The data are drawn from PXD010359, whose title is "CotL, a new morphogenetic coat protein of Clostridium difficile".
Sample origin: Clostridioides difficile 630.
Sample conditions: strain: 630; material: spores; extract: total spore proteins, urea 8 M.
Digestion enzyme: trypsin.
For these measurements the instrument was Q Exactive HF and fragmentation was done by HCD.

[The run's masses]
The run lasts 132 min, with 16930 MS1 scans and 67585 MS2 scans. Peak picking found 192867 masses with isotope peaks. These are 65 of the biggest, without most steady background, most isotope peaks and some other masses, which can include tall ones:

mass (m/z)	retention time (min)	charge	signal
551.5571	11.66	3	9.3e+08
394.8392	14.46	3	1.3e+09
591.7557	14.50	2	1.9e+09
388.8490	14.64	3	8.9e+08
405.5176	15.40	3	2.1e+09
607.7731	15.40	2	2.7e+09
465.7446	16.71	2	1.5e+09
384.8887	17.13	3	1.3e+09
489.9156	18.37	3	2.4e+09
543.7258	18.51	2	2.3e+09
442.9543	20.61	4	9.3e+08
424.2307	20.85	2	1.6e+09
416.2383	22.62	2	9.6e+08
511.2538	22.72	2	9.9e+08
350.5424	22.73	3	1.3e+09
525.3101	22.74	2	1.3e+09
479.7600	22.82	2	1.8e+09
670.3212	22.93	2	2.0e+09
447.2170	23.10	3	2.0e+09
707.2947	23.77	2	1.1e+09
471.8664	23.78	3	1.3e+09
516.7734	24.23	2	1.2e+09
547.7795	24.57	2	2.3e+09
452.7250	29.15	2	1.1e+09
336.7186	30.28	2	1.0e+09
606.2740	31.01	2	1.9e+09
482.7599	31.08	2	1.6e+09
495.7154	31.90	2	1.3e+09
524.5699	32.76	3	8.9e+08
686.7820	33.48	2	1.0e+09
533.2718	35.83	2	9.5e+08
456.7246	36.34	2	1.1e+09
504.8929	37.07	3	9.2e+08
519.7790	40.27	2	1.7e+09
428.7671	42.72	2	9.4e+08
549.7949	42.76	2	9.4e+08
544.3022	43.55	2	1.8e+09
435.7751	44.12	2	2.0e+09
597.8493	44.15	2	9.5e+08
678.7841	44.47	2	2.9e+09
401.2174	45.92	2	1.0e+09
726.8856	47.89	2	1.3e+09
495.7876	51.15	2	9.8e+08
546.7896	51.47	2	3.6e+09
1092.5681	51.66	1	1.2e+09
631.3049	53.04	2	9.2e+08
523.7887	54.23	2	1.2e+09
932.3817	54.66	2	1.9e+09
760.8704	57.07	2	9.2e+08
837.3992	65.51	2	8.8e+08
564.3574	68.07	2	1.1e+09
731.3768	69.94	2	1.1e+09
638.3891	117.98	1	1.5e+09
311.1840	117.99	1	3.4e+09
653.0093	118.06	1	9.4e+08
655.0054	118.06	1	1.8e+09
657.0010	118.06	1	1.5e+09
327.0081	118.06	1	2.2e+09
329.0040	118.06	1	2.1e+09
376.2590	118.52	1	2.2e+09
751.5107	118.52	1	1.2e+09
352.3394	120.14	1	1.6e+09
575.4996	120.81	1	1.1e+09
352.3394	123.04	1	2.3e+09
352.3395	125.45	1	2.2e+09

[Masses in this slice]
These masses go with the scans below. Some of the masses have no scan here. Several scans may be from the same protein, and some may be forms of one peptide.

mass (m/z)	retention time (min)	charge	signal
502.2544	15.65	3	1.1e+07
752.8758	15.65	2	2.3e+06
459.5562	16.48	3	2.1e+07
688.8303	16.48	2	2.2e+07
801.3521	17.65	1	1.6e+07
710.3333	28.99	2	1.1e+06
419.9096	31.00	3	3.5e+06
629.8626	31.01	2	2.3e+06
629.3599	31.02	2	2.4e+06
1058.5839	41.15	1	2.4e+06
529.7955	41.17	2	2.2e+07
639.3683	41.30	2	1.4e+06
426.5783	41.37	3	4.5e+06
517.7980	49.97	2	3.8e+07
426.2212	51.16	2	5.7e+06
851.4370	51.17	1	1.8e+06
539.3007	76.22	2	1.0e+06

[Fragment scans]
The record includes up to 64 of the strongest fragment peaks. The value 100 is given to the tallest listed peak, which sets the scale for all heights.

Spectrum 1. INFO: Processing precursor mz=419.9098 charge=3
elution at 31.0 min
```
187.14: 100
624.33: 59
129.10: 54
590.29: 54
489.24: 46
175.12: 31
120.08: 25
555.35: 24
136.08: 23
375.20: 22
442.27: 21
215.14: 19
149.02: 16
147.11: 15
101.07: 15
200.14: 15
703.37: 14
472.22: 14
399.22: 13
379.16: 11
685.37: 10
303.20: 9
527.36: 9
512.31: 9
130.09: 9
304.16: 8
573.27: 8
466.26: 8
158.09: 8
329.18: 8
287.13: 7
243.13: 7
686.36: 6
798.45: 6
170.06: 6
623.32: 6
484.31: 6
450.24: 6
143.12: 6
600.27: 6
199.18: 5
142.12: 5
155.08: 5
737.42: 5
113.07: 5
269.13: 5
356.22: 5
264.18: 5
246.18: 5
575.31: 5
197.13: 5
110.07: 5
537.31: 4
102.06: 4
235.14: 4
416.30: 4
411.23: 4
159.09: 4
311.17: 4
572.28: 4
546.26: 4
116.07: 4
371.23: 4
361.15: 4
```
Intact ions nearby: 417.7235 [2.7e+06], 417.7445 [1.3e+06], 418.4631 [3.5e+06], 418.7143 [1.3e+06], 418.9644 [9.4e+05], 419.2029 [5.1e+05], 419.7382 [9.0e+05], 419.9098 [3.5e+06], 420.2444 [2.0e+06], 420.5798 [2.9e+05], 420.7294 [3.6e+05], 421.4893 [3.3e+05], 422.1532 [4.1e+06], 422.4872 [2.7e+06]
Labelled peaks:
* 102.06 = E immonium
* 158.09 = y(1)-NH3
* 175.12 = y(1)
* 200.14 = b(2)
* 287.13 = y(2)-NH3
* 304.16 = y(2)
* 311.17 = b(3)-H2O
* 329.18 = b(3)
* 356.22 = internal EII
* 371.23 = internal KEI
* 375.20 = y(3)
* 442.27 = b(4)
* 472.22 = y(4)-NH3
* 484.31 = internal KEII
* 489.24 = y(4)
* 527.36 = a(5)
* 555.35 = b(5)
* 572.28 = y(5)-H2O
* 573.27 = y(5)-NH3
* 590.29 = y(5)
* 685.37 = y(6)-H2O
* 703.37 = y(6)
* 798.45 = y(7)-H2O
Candidates, best first:
* AKEIILTNAER (0.99)
Likely also present: TLSAYGVK (2+), giving y(1) 147.11, b(2) 215.14, y(2) 246.18, y(3) 303.20, y(4) 466.26, y(6) 624.33, y(7) 737.42

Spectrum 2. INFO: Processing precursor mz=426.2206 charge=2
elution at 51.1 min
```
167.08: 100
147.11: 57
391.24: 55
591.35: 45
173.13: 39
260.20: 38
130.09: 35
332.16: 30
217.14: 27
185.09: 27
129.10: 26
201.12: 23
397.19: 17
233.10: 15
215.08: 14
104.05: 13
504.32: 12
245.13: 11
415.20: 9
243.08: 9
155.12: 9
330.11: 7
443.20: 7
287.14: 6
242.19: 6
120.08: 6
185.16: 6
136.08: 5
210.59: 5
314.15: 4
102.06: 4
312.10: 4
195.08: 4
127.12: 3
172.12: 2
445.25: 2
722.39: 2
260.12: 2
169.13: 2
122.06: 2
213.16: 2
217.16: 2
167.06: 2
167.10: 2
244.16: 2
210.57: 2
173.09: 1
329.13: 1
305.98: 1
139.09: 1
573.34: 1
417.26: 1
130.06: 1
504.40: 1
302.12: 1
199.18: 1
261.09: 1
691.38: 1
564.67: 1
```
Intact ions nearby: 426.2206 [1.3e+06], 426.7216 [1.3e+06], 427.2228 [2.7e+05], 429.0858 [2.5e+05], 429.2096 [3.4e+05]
Labelled peaks:
* 102.06 = a(1)
* 104.05 = M immonium
* 129.10 = y(1)-H2O
* 130.09 = y(1)-NH3
* 147.11 = y(1)
* 173.13 = internal SI-CO
* 201.12 = internal SI
* 217.14 = internal IM-CO
* 233.10 = a(2)
* 242.19 = y(2)-H2O
* 243.08 = b(2)-H2O
* 245.13 = internal IM
* 260.20 = y(2)
* 261.09 = b(2)
* 314.15 = internal MSI-H2O
* 330.11 = b(3)-H2O
* 332.16 = internal MSI
* 391.24 = y(3)
* 443.20 = b(4)-H2O
* 445.25 = internal SIMI
* 504.32 = y(4)
* 573.34 = y(5)-H2O
* 591.35 = y(5)
* 722.39 = y(6)
Candidates, best first:
* EMSIMIK (0.99)

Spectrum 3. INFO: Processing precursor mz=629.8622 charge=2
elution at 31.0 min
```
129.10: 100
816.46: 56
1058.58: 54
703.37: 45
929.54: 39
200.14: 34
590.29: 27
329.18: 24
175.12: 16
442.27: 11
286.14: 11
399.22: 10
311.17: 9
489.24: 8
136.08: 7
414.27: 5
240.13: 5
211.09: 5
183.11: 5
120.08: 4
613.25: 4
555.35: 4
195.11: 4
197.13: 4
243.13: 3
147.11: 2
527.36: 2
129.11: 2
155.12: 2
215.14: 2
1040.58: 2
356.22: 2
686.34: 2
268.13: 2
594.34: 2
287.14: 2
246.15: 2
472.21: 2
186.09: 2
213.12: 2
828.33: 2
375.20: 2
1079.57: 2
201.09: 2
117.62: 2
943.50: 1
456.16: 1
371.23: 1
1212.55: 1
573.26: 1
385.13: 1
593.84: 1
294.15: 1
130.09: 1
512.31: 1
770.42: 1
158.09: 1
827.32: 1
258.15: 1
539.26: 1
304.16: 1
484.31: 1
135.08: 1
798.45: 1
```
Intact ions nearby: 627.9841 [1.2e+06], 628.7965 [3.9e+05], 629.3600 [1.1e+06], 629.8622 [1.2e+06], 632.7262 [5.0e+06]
Labelled peaks:
* 129.11 = R immonium
* 158.09 = y(1)-NH3
* 175.12 = y(1)
* 183.11 = b(2)-NH3
* 186.09 = internal NA
* 197.13 = internal LT-H2O
* 200.14 = b(2)
* 201.09 = internal AE
* 215.14 = internal LT
* 240.13 = internal KE-H2O
* 243.13 = internal EI
* 258.15 = internal KE
* 287.14 = y(2)-NH3
* 304.16 = y(2)
* 311.17 = b(3)-H2O
* 329.18 = b(3)
* 356.22 = internal EII
* 371.23 = internal KEI
* 375.20 = y(3)
* 414.27 = a(4)
* 442.27 = b(4)
* 489.24 = y(4)
* 527.36 = a(5)
* 555.35 = b(5)
* 573.26 = y(5)-NH3
* 590.29 = y(5)
* 593.84 = y(10)++
* 594.34 = y(10)++ 13C
* 686.34 = y(6)-NH3
* 703.37 = y(6)
* 798.45 = y(7)-H2O
* 816.46 = y(7)
* 929.54 = y(8)
* 1040.58 = y(9)-H2O
* 1058.58 = y(9)
Candidates, best first:
* AKEIILTNAER as its M+1 isotope (0.99)

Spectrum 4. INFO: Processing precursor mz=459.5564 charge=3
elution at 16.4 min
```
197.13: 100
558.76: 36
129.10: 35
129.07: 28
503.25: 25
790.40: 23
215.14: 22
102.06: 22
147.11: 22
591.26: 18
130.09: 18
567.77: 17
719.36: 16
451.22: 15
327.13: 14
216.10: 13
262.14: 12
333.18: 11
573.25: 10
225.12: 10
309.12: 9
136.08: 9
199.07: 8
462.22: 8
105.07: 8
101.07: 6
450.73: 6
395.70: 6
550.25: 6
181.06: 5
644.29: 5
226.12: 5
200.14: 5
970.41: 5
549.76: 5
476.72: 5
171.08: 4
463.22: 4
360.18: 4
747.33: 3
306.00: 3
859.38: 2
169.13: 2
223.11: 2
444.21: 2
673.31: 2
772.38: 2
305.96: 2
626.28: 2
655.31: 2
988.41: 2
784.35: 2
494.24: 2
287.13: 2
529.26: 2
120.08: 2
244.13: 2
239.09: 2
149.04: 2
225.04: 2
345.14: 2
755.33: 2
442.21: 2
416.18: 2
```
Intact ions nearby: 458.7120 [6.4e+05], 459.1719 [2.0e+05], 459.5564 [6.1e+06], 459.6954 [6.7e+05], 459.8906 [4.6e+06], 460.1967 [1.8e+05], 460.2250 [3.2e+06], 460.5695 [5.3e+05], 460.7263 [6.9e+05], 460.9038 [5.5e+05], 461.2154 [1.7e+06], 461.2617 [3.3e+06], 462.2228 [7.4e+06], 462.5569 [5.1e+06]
Labelled peaks:
* 101.07 = Q immonium
* 102.06 = a(1)
* 129.10 = y(1)-H2O
* 130.09 = y(1)-NH3
* 147.11 = y(1)
* 200.14 = internal AK
* 215.14 = a(2)
* 216.10 = internal SQ
* 225.12 = b(2)-H2O
* 244.13 = y(2)-H2O
* 262.14 = y(2)
* 287.13 = internal SQA
* 327.13 = internal ESQ-H2O
* 333.18 = y(3)
* 345.14 = internal ESQ
* 360.18 = y(6)++
* 395.70 = y(7)++
* 444.21 = y(4)-H2O
* 450.73 = y(8)-H2O++
* 451.22 = y(8)-NH3++
* 462.22 = y(4)
* 494.24 = y(9)-H2O++
* 503.25 = y(9)++
* 549.76 = b(10)-NH3++
* 558.76 = y(10)-H2O++
* 567.77 = y(10)++
* 573.25 = y(5)-H2O
* 591.26 = y(5)
* 719.36 = y(6)
* 772.38 = y(7)-H2O
* 790.40 = y(7)
Candidates, best first:
* EIESQAKEEADK (0.99)

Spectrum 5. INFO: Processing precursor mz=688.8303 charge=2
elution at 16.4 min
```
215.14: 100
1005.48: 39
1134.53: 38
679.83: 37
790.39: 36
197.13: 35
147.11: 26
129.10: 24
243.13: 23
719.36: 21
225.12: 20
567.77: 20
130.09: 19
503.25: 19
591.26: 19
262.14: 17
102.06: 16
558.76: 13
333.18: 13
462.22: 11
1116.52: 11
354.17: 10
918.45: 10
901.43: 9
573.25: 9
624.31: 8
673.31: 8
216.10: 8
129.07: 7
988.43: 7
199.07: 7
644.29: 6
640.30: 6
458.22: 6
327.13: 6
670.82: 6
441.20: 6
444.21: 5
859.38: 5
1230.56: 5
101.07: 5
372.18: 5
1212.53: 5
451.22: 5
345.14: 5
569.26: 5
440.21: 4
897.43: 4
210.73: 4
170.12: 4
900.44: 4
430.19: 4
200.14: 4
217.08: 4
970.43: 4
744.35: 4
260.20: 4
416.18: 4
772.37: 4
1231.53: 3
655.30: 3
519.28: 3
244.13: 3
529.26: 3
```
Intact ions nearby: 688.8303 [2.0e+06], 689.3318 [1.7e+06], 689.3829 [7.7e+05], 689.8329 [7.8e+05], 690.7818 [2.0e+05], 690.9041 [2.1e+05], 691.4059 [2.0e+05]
Same neutral mass as scan 4, at another charge and at about the same time. Recurring here: that scan's y(2), y(3), y(4), y(5), y(6), y(7), y(9)++ and y(10)++.
Labelled peaks:
* 101.07 = Q immonium
* 102.06 = a(1)
* 129.10 = y(1)-H2O
* 130.09 = y(1)-NH3
* 147.11 = y(1)
* 199.07 = internal ES-H2O
* 200.14 = internal AK
* 215.14 = a(2)
* 216.10 = internal SQ
* 217.08 = internal ES
* 225.12 = b(2)-H2O
* 243.13 = b(2)
* 244.13 = y(2)-H2O
* 262.14 = y(2)
* 327.13 = internal ESQ-H2O
* 333.18 = y(3)
* 345.14 = internal ESQ
* 354.17 = b(3)-H2O
* 372.18 = b(3)
* 416.18 = internal ESQA
* 441.20 = b(4)-H2O
* 444.21 = y(4)-H2O
* 451.22 = y(8)-NH3++
* 458.22 = b(8)++
* 462.22 = y(4)
* 503.25 = y(9)++
* 558.76 = y(10)-H2O++
* 567.77 = y(10)++
* 569.26 = b(5)-H2O
* 573.25 = y(5)-H2O
* 591.26 = y(5)
* 624.31 = y(11)++
* 640.30 = b(6)-H2O
* 679.83 = precursor-H2O++
* 719.36 = y(6)
* 790.39 = y(7)
* 897.43 = b(8)-H2O
* 900.44 = y(8)-H2O
* 901.43 = y(8)-NH3
* 918.45 = y(8)
* 1005.48 = y(9)
* 1116.52 = y(10)-H2O
* 1134.53 = y(10)
* 1212.53 = b(11)-H2O
* 1230.56 = b(11)
Candidates, best first:
* EIESQAKEEADK (0.99)

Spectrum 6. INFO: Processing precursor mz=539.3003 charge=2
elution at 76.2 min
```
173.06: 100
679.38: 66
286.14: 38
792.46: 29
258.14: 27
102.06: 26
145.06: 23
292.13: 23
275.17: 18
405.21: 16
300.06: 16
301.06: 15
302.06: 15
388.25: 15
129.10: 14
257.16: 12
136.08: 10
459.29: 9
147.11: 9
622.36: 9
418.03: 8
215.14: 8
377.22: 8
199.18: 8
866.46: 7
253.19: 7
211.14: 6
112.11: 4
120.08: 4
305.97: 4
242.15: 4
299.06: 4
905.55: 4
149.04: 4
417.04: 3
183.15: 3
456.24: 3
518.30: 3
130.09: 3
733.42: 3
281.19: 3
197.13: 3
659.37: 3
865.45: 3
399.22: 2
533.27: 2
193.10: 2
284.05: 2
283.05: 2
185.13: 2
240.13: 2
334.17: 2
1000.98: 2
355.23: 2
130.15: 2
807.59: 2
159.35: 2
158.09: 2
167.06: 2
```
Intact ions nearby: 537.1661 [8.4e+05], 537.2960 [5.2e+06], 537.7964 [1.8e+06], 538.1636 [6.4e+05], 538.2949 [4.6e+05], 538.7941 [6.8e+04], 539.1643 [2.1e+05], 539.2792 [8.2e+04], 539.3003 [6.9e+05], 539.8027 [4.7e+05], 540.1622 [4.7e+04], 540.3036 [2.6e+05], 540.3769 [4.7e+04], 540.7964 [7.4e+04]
Labelled peaks:
* 102.06 = E immonium
* 129.10 = y(1)-H2O
* 130.09 = y(1)-NH3
* 136.08 = Y immonium
* 145.06 = a(1)
* 147.11 = y(1)
* 173.06 = b(1)
* 185.13 = internal AI
* 242.15 = internal IQ
* 257.16 = y(2)-H2O
* 258.14 = a(2)
* 275.17 = y(2)
* 286.14 = b(2)
* 292.13 = internal GYA
* 388.25 = y(3)
* 399.22 = b(3)
* 405.21 = internal IGYA
* 456.24 = b(4)
* 459.29 = y(4)
* 622.36 = y(5)
* 679.38 = y(6)
* 792.46 = y(7)
* 905.55 = y(8)
Candidates, best first:
* (+43.01)-EIIGYAIQK (0.90)

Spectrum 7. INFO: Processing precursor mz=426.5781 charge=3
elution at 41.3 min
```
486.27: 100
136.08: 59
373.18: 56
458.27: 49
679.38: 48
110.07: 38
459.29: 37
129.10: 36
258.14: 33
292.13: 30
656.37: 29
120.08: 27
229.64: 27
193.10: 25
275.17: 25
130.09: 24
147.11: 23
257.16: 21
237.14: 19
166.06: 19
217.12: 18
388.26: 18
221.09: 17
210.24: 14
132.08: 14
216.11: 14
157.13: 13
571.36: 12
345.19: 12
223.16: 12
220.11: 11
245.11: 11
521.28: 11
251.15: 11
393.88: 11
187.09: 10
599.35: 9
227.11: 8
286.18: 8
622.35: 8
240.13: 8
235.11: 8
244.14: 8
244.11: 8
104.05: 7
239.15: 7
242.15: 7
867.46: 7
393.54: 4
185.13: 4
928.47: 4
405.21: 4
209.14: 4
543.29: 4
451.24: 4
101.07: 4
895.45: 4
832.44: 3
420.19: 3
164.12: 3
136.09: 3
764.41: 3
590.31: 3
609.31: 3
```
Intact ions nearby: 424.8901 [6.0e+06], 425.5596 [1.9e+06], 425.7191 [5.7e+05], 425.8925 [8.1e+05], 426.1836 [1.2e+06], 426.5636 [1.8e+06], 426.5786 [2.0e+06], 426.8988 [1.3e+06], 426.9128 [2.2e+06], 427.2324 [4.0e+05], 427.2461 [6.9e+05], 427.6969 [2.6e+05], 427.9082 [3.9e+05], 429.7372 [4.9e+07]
Compared with scan 6, this peptide measures about 200.13 Da heavier. Recurring here: scan 6's y(1), y(2), y(3), y(4), y(5) and y(6). Shifted by that mass: that scan's b(1) to 373.18 (b(3) here), b(2) to 486.27 (b(4) here), b(3) to 599.35 (b(5) here), b(4) to 656.37 (b(6) here).
Labelled peaks:
* 101.07 = Q immonium
* 129.10 = y(1)-H2O
* 130.09 = y(1)-NH3
* 136.08 = Y immonium
* 147.11 = y(1)
* 157.13 = internal AI-CO
* 185.13 = internal AI
* 193.10 = internal GY-CO
* 221.09 = internal GY
* 227.11 = b(2)-NH3
* 235.11 = internal YA
* 242.15 = internal IQ
* 244.14 = b(2)
* 257.16 = y(2)-H2O
* 258.14 = y(2)-NH3
* 275.17 = y(2)
* 292.13 = internal GYA
* 345.19 = a(3)
* 373.18 = b(3)
* 388.26 = y(3)
* 405.21 = internal IGYA
* 458.27 = a(4)
* 459.29 = y(4)
* 486.27 = b(4)
* 571.36 = a(5)
* 599.35 = b(5)
* 622.35 = y(5)
* 656.37 = b(6)
* 679.38 = y(6)
Candidates, best first:
* SREIIGYAIQK (0.99)

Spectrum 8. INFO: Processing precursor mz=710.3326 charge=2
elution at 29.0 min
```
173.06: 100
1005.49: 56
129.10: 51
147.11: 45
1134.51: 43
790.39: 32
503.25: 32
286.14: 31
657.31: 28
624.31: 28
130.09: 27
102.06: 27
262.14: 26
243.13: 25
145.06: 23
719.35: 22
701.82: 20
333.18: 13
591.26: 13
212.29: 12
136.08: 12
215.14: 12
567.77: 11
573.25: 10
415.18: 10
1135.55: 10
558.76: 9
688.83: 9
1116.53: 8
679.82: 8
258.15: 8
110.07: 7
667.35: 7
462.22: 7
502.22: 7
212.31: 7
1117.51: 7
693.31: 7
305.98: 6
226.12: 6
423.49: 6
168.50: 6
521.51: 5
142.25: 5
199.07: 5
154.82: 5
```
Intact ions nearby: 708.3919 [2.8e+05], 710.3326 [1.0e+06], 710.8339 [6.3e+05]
Compared with scan 4, the neutral mass is about 43.00 Da heavier. The peaks in common include scan 4's y(2), y(3), y(4), y(5), y(6), y(7), y(9)++ and y(10)++.
Labelled peaks:
* 102.06 = E immonium
* 129.10 = y(1)-H2O
* 130.09 = y(1)-NH3
* 145.06 = a(1)
* 147.11 = y(1)
* 173.06 = b(1)
* 215.14 = internal IE-CO
* 243.13 = internal IE
* 258.15 = a(2)
* 262.14 = y(2)
* 286.14 = b(2)
* 333.18 = y(3)
* 415.18 = b(3)
* 462.22 = y(4)
* 502.22 = b(4)
* 503.25 = y(9)++
* 558.76 = y(10)-H2O++
* 567.77 = y(10)++
* 573.25 = y(5)-H2O
* 591.26 = y(5)
* 624.31 = y(11)++
* 701.82 = precursor-NH3++
* 719.35 = y(6)
* 790.39 = y(7)
* 1005.49 = y(9)
* 1116.53 = y(10)-H2O
* 1117.51 = y(10)-NH3
Candidates, best first:
* (+43.01)-EIESQAKEEADK (0.90)

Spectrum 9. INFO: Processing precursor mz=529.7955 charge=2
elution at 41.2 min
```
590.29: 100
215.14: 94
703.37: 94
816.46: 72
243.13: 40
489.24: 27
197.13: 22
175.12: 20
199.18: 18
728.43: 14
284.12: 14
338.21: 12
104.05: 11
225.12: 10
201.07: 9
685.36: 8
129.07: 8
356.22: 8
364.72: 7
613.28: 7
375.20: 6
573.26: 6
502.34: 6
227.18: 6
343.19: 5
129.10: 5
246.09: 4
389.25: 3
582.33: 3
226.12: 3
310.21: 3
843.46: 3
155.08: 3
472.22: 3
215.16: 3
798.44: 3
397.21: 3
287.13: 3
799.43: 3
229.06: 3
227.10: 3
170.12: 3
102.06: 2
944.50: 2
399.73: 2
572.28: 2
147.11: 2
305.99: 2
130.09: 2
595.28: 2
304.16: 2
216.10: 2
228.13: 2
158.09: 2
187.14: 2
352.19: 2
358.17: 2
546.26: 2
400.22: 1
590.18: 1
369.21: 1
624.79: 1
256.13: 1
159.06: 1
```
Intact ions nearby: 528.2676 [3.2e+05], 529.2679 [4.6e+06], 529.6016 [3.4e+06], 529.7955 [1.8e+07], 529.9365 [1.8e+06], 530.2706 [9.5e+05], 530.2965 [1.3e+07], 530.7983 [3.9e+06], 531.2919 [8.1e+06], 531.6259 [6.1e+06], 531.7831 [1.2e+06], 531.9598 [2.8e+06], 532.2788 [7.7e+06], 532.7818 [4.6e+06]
Compared with scan 1, the neutral mass is about 199.13 Da lighter. Shared peaks include scan 1's y(1), y(2), y(3), y(4), y(5) and y(6). Moved by the same mass: scan 1's b(4) to 243.13 (b(2) here), b(5) to 356.22 (b(3) here).
Labelled peaks:
* 102.06 = a(1)
* 158.09 = y(1)-NH3
* 175.12 = y(1)
* 199.18 = internal II-CO
* 215.14 = a(2)
* 216.10 = internal TN
* 225.12 = b(2)-H2O
* 227.18 = internal II
* 243.13 = b(2)
* 287.13 = y(2)-NH3
* 304.16 = y(2)
* 338.21 = b(3)-H2O
* 343.19 = y(6)-H2O++
* 352.19 = y(6)++
* 356.22 = b(3)
* 358.17 = y(3)-NH3
* 375.20 = y(3)
* 399.73 = y(7)-H2O++
* 400.22 = y(7)-NH3++
* 472.22 = y(4)-NH3
* 489.24 = y(4)
* 572.28 = y(5)-H2O
* 573.26 = y(5)-NH3
* 590.29 = y(5)
* 685.36 = y(6)-H2O
* 703.37 = y(6)
* 798.44 = y(7)-H2O
* 799.43 = y(7)-NH3
* 816.46 = y(7)
Candidates, best first:
* EIILTNAER (0.99)

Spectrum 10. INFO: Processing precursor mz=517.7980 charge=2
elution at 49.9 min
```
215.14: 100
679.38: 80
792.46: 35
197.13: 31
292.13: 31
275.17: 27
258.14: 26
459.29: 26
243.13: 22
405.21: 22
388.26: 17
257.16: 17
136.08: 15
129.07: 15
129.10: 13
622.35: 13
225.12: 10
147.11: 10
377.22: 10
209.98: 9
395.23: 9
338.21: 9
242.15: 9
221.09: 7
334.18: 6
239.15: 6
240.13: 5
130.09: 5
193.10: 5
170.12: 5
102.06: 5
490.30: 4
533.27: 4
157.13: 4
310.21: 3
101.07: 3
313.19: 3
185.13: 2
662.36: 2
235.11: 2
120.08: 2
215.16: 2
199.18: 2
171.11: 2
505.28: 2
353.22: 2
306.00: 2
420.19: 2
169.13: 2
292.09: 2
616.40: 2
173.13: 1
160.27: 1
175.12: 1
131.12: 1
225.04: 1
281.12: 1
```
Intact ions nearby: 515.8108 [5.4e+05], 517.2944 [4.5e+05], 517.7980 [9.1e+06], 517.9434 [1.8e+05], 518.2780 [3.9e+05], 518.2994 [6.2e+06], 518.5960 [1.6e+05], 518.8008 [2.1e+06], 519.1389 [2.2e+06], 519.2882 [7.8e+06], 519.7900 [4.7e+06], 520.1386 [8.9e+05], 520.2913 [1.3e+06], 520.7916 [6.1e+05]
Compared with scan 6, this peptide measures about 43.00 Da lighter. Shared peaks include that scan's y(1), y(2), y(3), y(4), y(5), y(6) and y(7). Moved by the same mass: scan 6's b(2) to 243.13.
Labelled peaks:
* 101.07 = Q immonium
* 102.06 = a(1)
* 129.10 = y(1)-H2O
* 130.09 = y(1)-NH3
* 136.08 = Y immonium
* 147.11 = y(1)
* 157.13 = internal AI-CO
* 171.11 = internal IG
* 185.13 = internal AI
* 193.10 = internal GY-CO
* 215.14 = a(2)
* 221.09 = internal GY
* 225.12 = b(2)-H2O
* 235.11 = internal YA
* 242.15 = internal IQ
* 243.13 = b(2)
* 257.16 = y(2)-H2O
* 258.14 = y(2)-NH3
* 275.17 = y(2)
* 292.13 = internal GYA
* 313.19 = internal AIQ
* 334.18 = internal IGY
* 338.21 = b(3)-H2O
* 388.26 = y(3)
* 395.23 = b(4)-H2O
* 405.21 = internal IGYA
* 459.29 = y(4)
* 622.35 = y(5)
* 662.36 = y(6)-NH3
* 679.38 = y(6)
* 792.46 = y(7)
Candidates, best first:
* EIIGYAIQK (0.99)

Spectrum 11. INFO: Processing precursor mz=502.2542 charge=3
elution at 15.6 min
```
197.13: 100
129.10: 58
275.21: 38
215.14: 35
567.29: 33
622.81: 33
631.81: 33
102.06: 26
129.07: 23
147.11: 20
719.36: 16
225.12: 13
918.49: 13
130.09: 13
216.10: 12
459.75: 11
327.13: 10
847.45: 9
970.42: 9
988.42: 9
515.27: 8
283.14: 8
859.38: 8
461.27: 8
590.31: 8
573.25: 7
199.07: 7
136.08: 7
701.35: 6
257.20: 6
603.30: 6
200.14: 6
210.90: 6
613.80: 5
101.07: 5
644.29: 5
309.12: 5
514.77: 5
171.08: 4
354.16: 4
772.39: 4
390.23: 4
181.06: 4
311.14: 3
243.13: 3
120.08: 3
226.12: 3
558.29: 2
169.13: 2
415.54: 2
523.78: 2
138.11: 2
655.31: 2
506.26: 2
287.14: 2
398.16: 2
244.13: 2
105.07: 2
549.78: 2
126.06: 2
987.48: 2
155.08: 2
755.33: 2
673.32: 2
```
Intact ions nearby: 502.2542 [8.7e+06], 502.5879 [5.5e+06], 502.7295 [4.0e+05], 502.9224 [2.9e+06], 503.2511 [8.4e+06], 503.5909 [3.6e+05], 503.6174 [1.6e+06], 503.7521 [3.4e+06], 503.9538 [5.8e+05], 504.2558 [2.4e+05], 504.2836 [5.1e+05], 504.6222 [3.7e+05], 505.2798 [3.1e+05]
Compared with scan 4, this peptide measures about 128.09 Da heavier. Shared peaks include scan 4's y(1). Moved by the same mass: scan 4's y(2) to 390.23 (y(3) here), y(3) to 461.27 (y(4) here), y(4) to 590.31 (y(5) here), y(5) to 719.36 (y(6) here), y(6) to 847.45 (y(7) here).
Labelled peaks:
* 101.07 = Q immonium
* 102.06 = a(1)
* 129.10 = y(1)-H2O
* 130.09 = y(1)-NH3
* 138.11 = y(2)++
* 147.11 = y(1)
* 200.14 = internal AK
* 215.14 = a(2)
* 216.10 = internal SQ
* 225.12 = b(2)-H2O
* 243.13 = b(2)
* 244.13 = internal DK
* 257.20 = y(2)-H2O
* 275.21 = y(2)
* 287.14 = internal SQA
* 354.16 = b(3)-H2O
* 390.23 = y(3)
* 459.75 = y(8)++
* 461.27 = y(4)
* 514.77 = y(9)-H2O++
* 515.27 = y(9)-NH3++
* 523.78 = y(9)++
* 558.29 = y(10)-H2O++
* 567.29 = y(10)++
* 590.31 = y(5)
* 622.81 = y(11)-H2O++
* 631.81 = y(11)++
* 701.35 = y(6)-H2O
* 719.36 = y(6)
* 847.45 = y(7)
* 918.49 = y(8)
Candidates, best first:
* EIESQAKEEADKK (0.99)

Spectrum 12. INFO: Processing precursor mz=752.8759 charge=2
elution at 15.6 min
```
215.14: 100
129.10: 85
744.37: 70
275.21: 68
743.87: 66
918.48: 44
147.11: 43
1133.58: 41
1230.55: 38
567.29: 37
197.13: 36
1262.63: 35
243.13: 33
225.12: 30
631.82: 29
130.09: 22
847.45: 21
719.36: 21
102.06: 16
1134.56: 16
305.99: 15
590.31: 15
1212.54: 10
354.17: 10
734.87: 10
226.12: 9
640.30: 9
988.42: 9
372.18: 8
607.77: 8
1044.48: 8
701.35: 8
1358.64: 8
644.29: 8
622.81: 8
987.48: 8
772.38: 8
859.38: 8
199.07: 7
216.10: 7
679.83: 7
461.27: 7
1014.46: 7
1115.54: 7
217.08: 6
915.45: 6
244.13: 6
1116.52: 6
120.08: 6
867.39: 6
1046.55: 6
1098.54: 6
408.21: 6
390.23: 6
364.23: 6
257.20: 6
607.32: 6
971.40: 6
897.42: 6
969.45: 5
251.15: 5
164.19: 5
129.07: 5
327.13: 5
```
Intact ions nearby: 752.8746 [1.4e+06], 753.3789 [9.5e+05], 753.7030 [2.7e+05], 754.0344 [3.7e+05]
Same neutral mass as scan 11, at another charge and at about the same time. Shared peaks include scan 11's y(3), y(4), y(5), y(6), y(7), y(8), y(10)++ and y(11)++.
Labelled peaks:
* 102.06 = a(1)
* 129.10 = y(1)-H2O
* 130.09 = y(1)-NH3
* 147.11 = y(1)
* 199.07 = internal ES-H2O
* 215.14 = a(2)
* 216.10 = internal SQ
* 217.08 = internal ES
* 225.12 = b(2)-H2O
* 243.13 = b(2)
* 244.13 = internal DK
* 257.20 = y(2)-H2O
* 275.21 = y(2)
* 354.17 = b(3)-H2O
* 372.18 = b(3)
* 390.23 = y(3)
* 461.27 = y(4)
* 567.29 = y(10)++
* 590.31 = y(5)
* 622.81 = y(11)-H2O++
* 631.82 = y(11)++
* 640.30 = b(6)-H2O
* 679.83 = b(12)++
* 701.35 = y(6)-H2O
* 719.36 = y(6)
* 743.87 = precursor-H2O++
* 744.37 = precursor-NH3++
* 847.45 = y(7)
* 915.45 = b(8)
* 918.48 = y(8)
* 1044.48 = b(9)
* 1046.55 = y(9)
* 1133.58 = y(10)
* 1212.54 = b(11)-H2O
* 1230.55 = b(11)
* 1262.63 = y(11)
* 1358.64 = b(12)
Candidates, best first:
* EIESQAKEEADKK (0.99)

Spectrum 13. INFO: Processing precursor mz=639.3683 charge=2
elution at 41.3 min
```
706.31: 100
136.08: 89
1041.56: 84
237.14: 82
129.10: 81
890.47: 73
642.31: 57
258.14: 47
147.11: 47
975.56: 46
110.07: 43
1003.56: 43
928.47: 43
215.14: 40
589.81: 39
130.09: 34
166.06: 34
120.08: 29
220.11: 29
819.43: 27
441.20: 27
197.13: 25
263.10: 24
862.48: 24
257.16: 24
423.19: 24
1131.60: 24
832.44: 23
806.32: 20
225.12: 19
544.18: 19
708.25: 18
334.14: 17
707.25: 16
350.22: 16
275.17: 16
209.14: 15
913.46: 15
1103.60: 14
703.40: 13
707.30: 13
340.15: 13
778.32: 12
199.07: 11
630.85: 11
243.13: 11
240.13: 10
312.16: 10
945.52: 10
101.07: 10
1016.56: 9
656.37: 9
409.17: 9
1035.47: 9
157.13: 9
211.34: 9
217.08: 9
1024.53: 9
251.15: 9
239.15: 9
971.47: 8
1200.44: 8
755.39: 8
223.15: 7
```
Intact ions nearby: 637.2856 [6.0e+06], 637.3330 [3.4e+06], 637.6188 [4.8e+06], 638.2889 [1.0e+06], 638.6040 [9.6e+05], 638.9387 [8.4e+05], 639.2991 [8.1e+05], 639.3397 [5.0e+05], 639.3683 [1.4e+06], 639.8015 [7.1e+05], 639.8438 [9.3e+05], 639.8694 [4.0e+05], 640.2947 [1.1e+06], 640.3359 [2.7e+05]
Same neutral mass as scan 7, at another charge and at about the same time. The peaks in common include that scan's b(6), y(1) and y(2).
Labelled peaks:
* 101.07 = Q immonium
* 129.10 = y(1)-H2O
* 130.09 = y(1)-NH3
* 136.08 = Y immonium
* 147.11 = y(1)
* 257.16 = y(2)-H2O
* 258.14 = y(2)-NH3
* 275.17 = y(2)
* 630.85 = precursor-NH3++
* 656.37 = b(6)
* 819.43 = b(7)
* 862.48 = a(8)
* 890.47 = b(8)
* 975.56 = a(9)
* 1003.56 = b(9)
Candidates, best first:
* SREIIGYAIQK (0.85)
* anything else (0.15)
Likely also present: FDAIEGELKEK (2+), giving b(2) 263.10, b(3) 334.14, y(6) 703.40, y(7) 832.44, y(8) 945.52, y(9) 1016.56, y(10) 1131.60

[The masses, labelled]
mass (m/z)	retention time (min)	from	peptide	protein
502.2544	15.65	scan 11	EIESQAKEEADKK	rny
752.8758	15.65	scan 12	EIESQAKEEADKK	rny
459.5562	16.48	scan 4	EIESQAKEEADK	rny
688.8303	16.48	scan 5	EIESQAKEEADK	rny
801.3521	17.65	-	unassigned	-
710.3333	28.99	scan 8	(+43.01)-EIESQAKEEADK	rny
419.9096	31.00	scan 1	AKEIILTNAER	rny
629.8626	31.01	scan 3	AKEIILTNAER as its M+1 isotope	rny
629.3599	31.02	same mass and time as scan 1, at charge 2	AKEIILTNAER	rny
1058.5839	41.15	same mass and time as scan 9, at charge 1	EIILTNAER	rny
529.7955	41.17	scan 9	EIILTNAER	rny
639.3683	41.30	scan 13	SREIIGYAIQK	rny
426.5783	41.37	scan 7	SREIIGYAIQK	rny
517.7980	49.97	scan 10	EIIGYAIQK	rny
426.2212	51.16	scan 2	EMSIMIK	rny
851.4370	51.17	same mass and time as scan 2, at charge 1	EMSIMIK	rny
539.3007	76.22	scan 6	(+43.01)-EIIGYAIQK	rny

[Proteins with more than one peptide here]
- Scans 1, 2, 3, 4, 5, 6, 7, 8, 9, 10, 11, 12 and 13: 7 peptides of Ribonuclease Y (rny, Q18BJ3). These scans cover residues 148-158 and 163-193 of its 513 residues.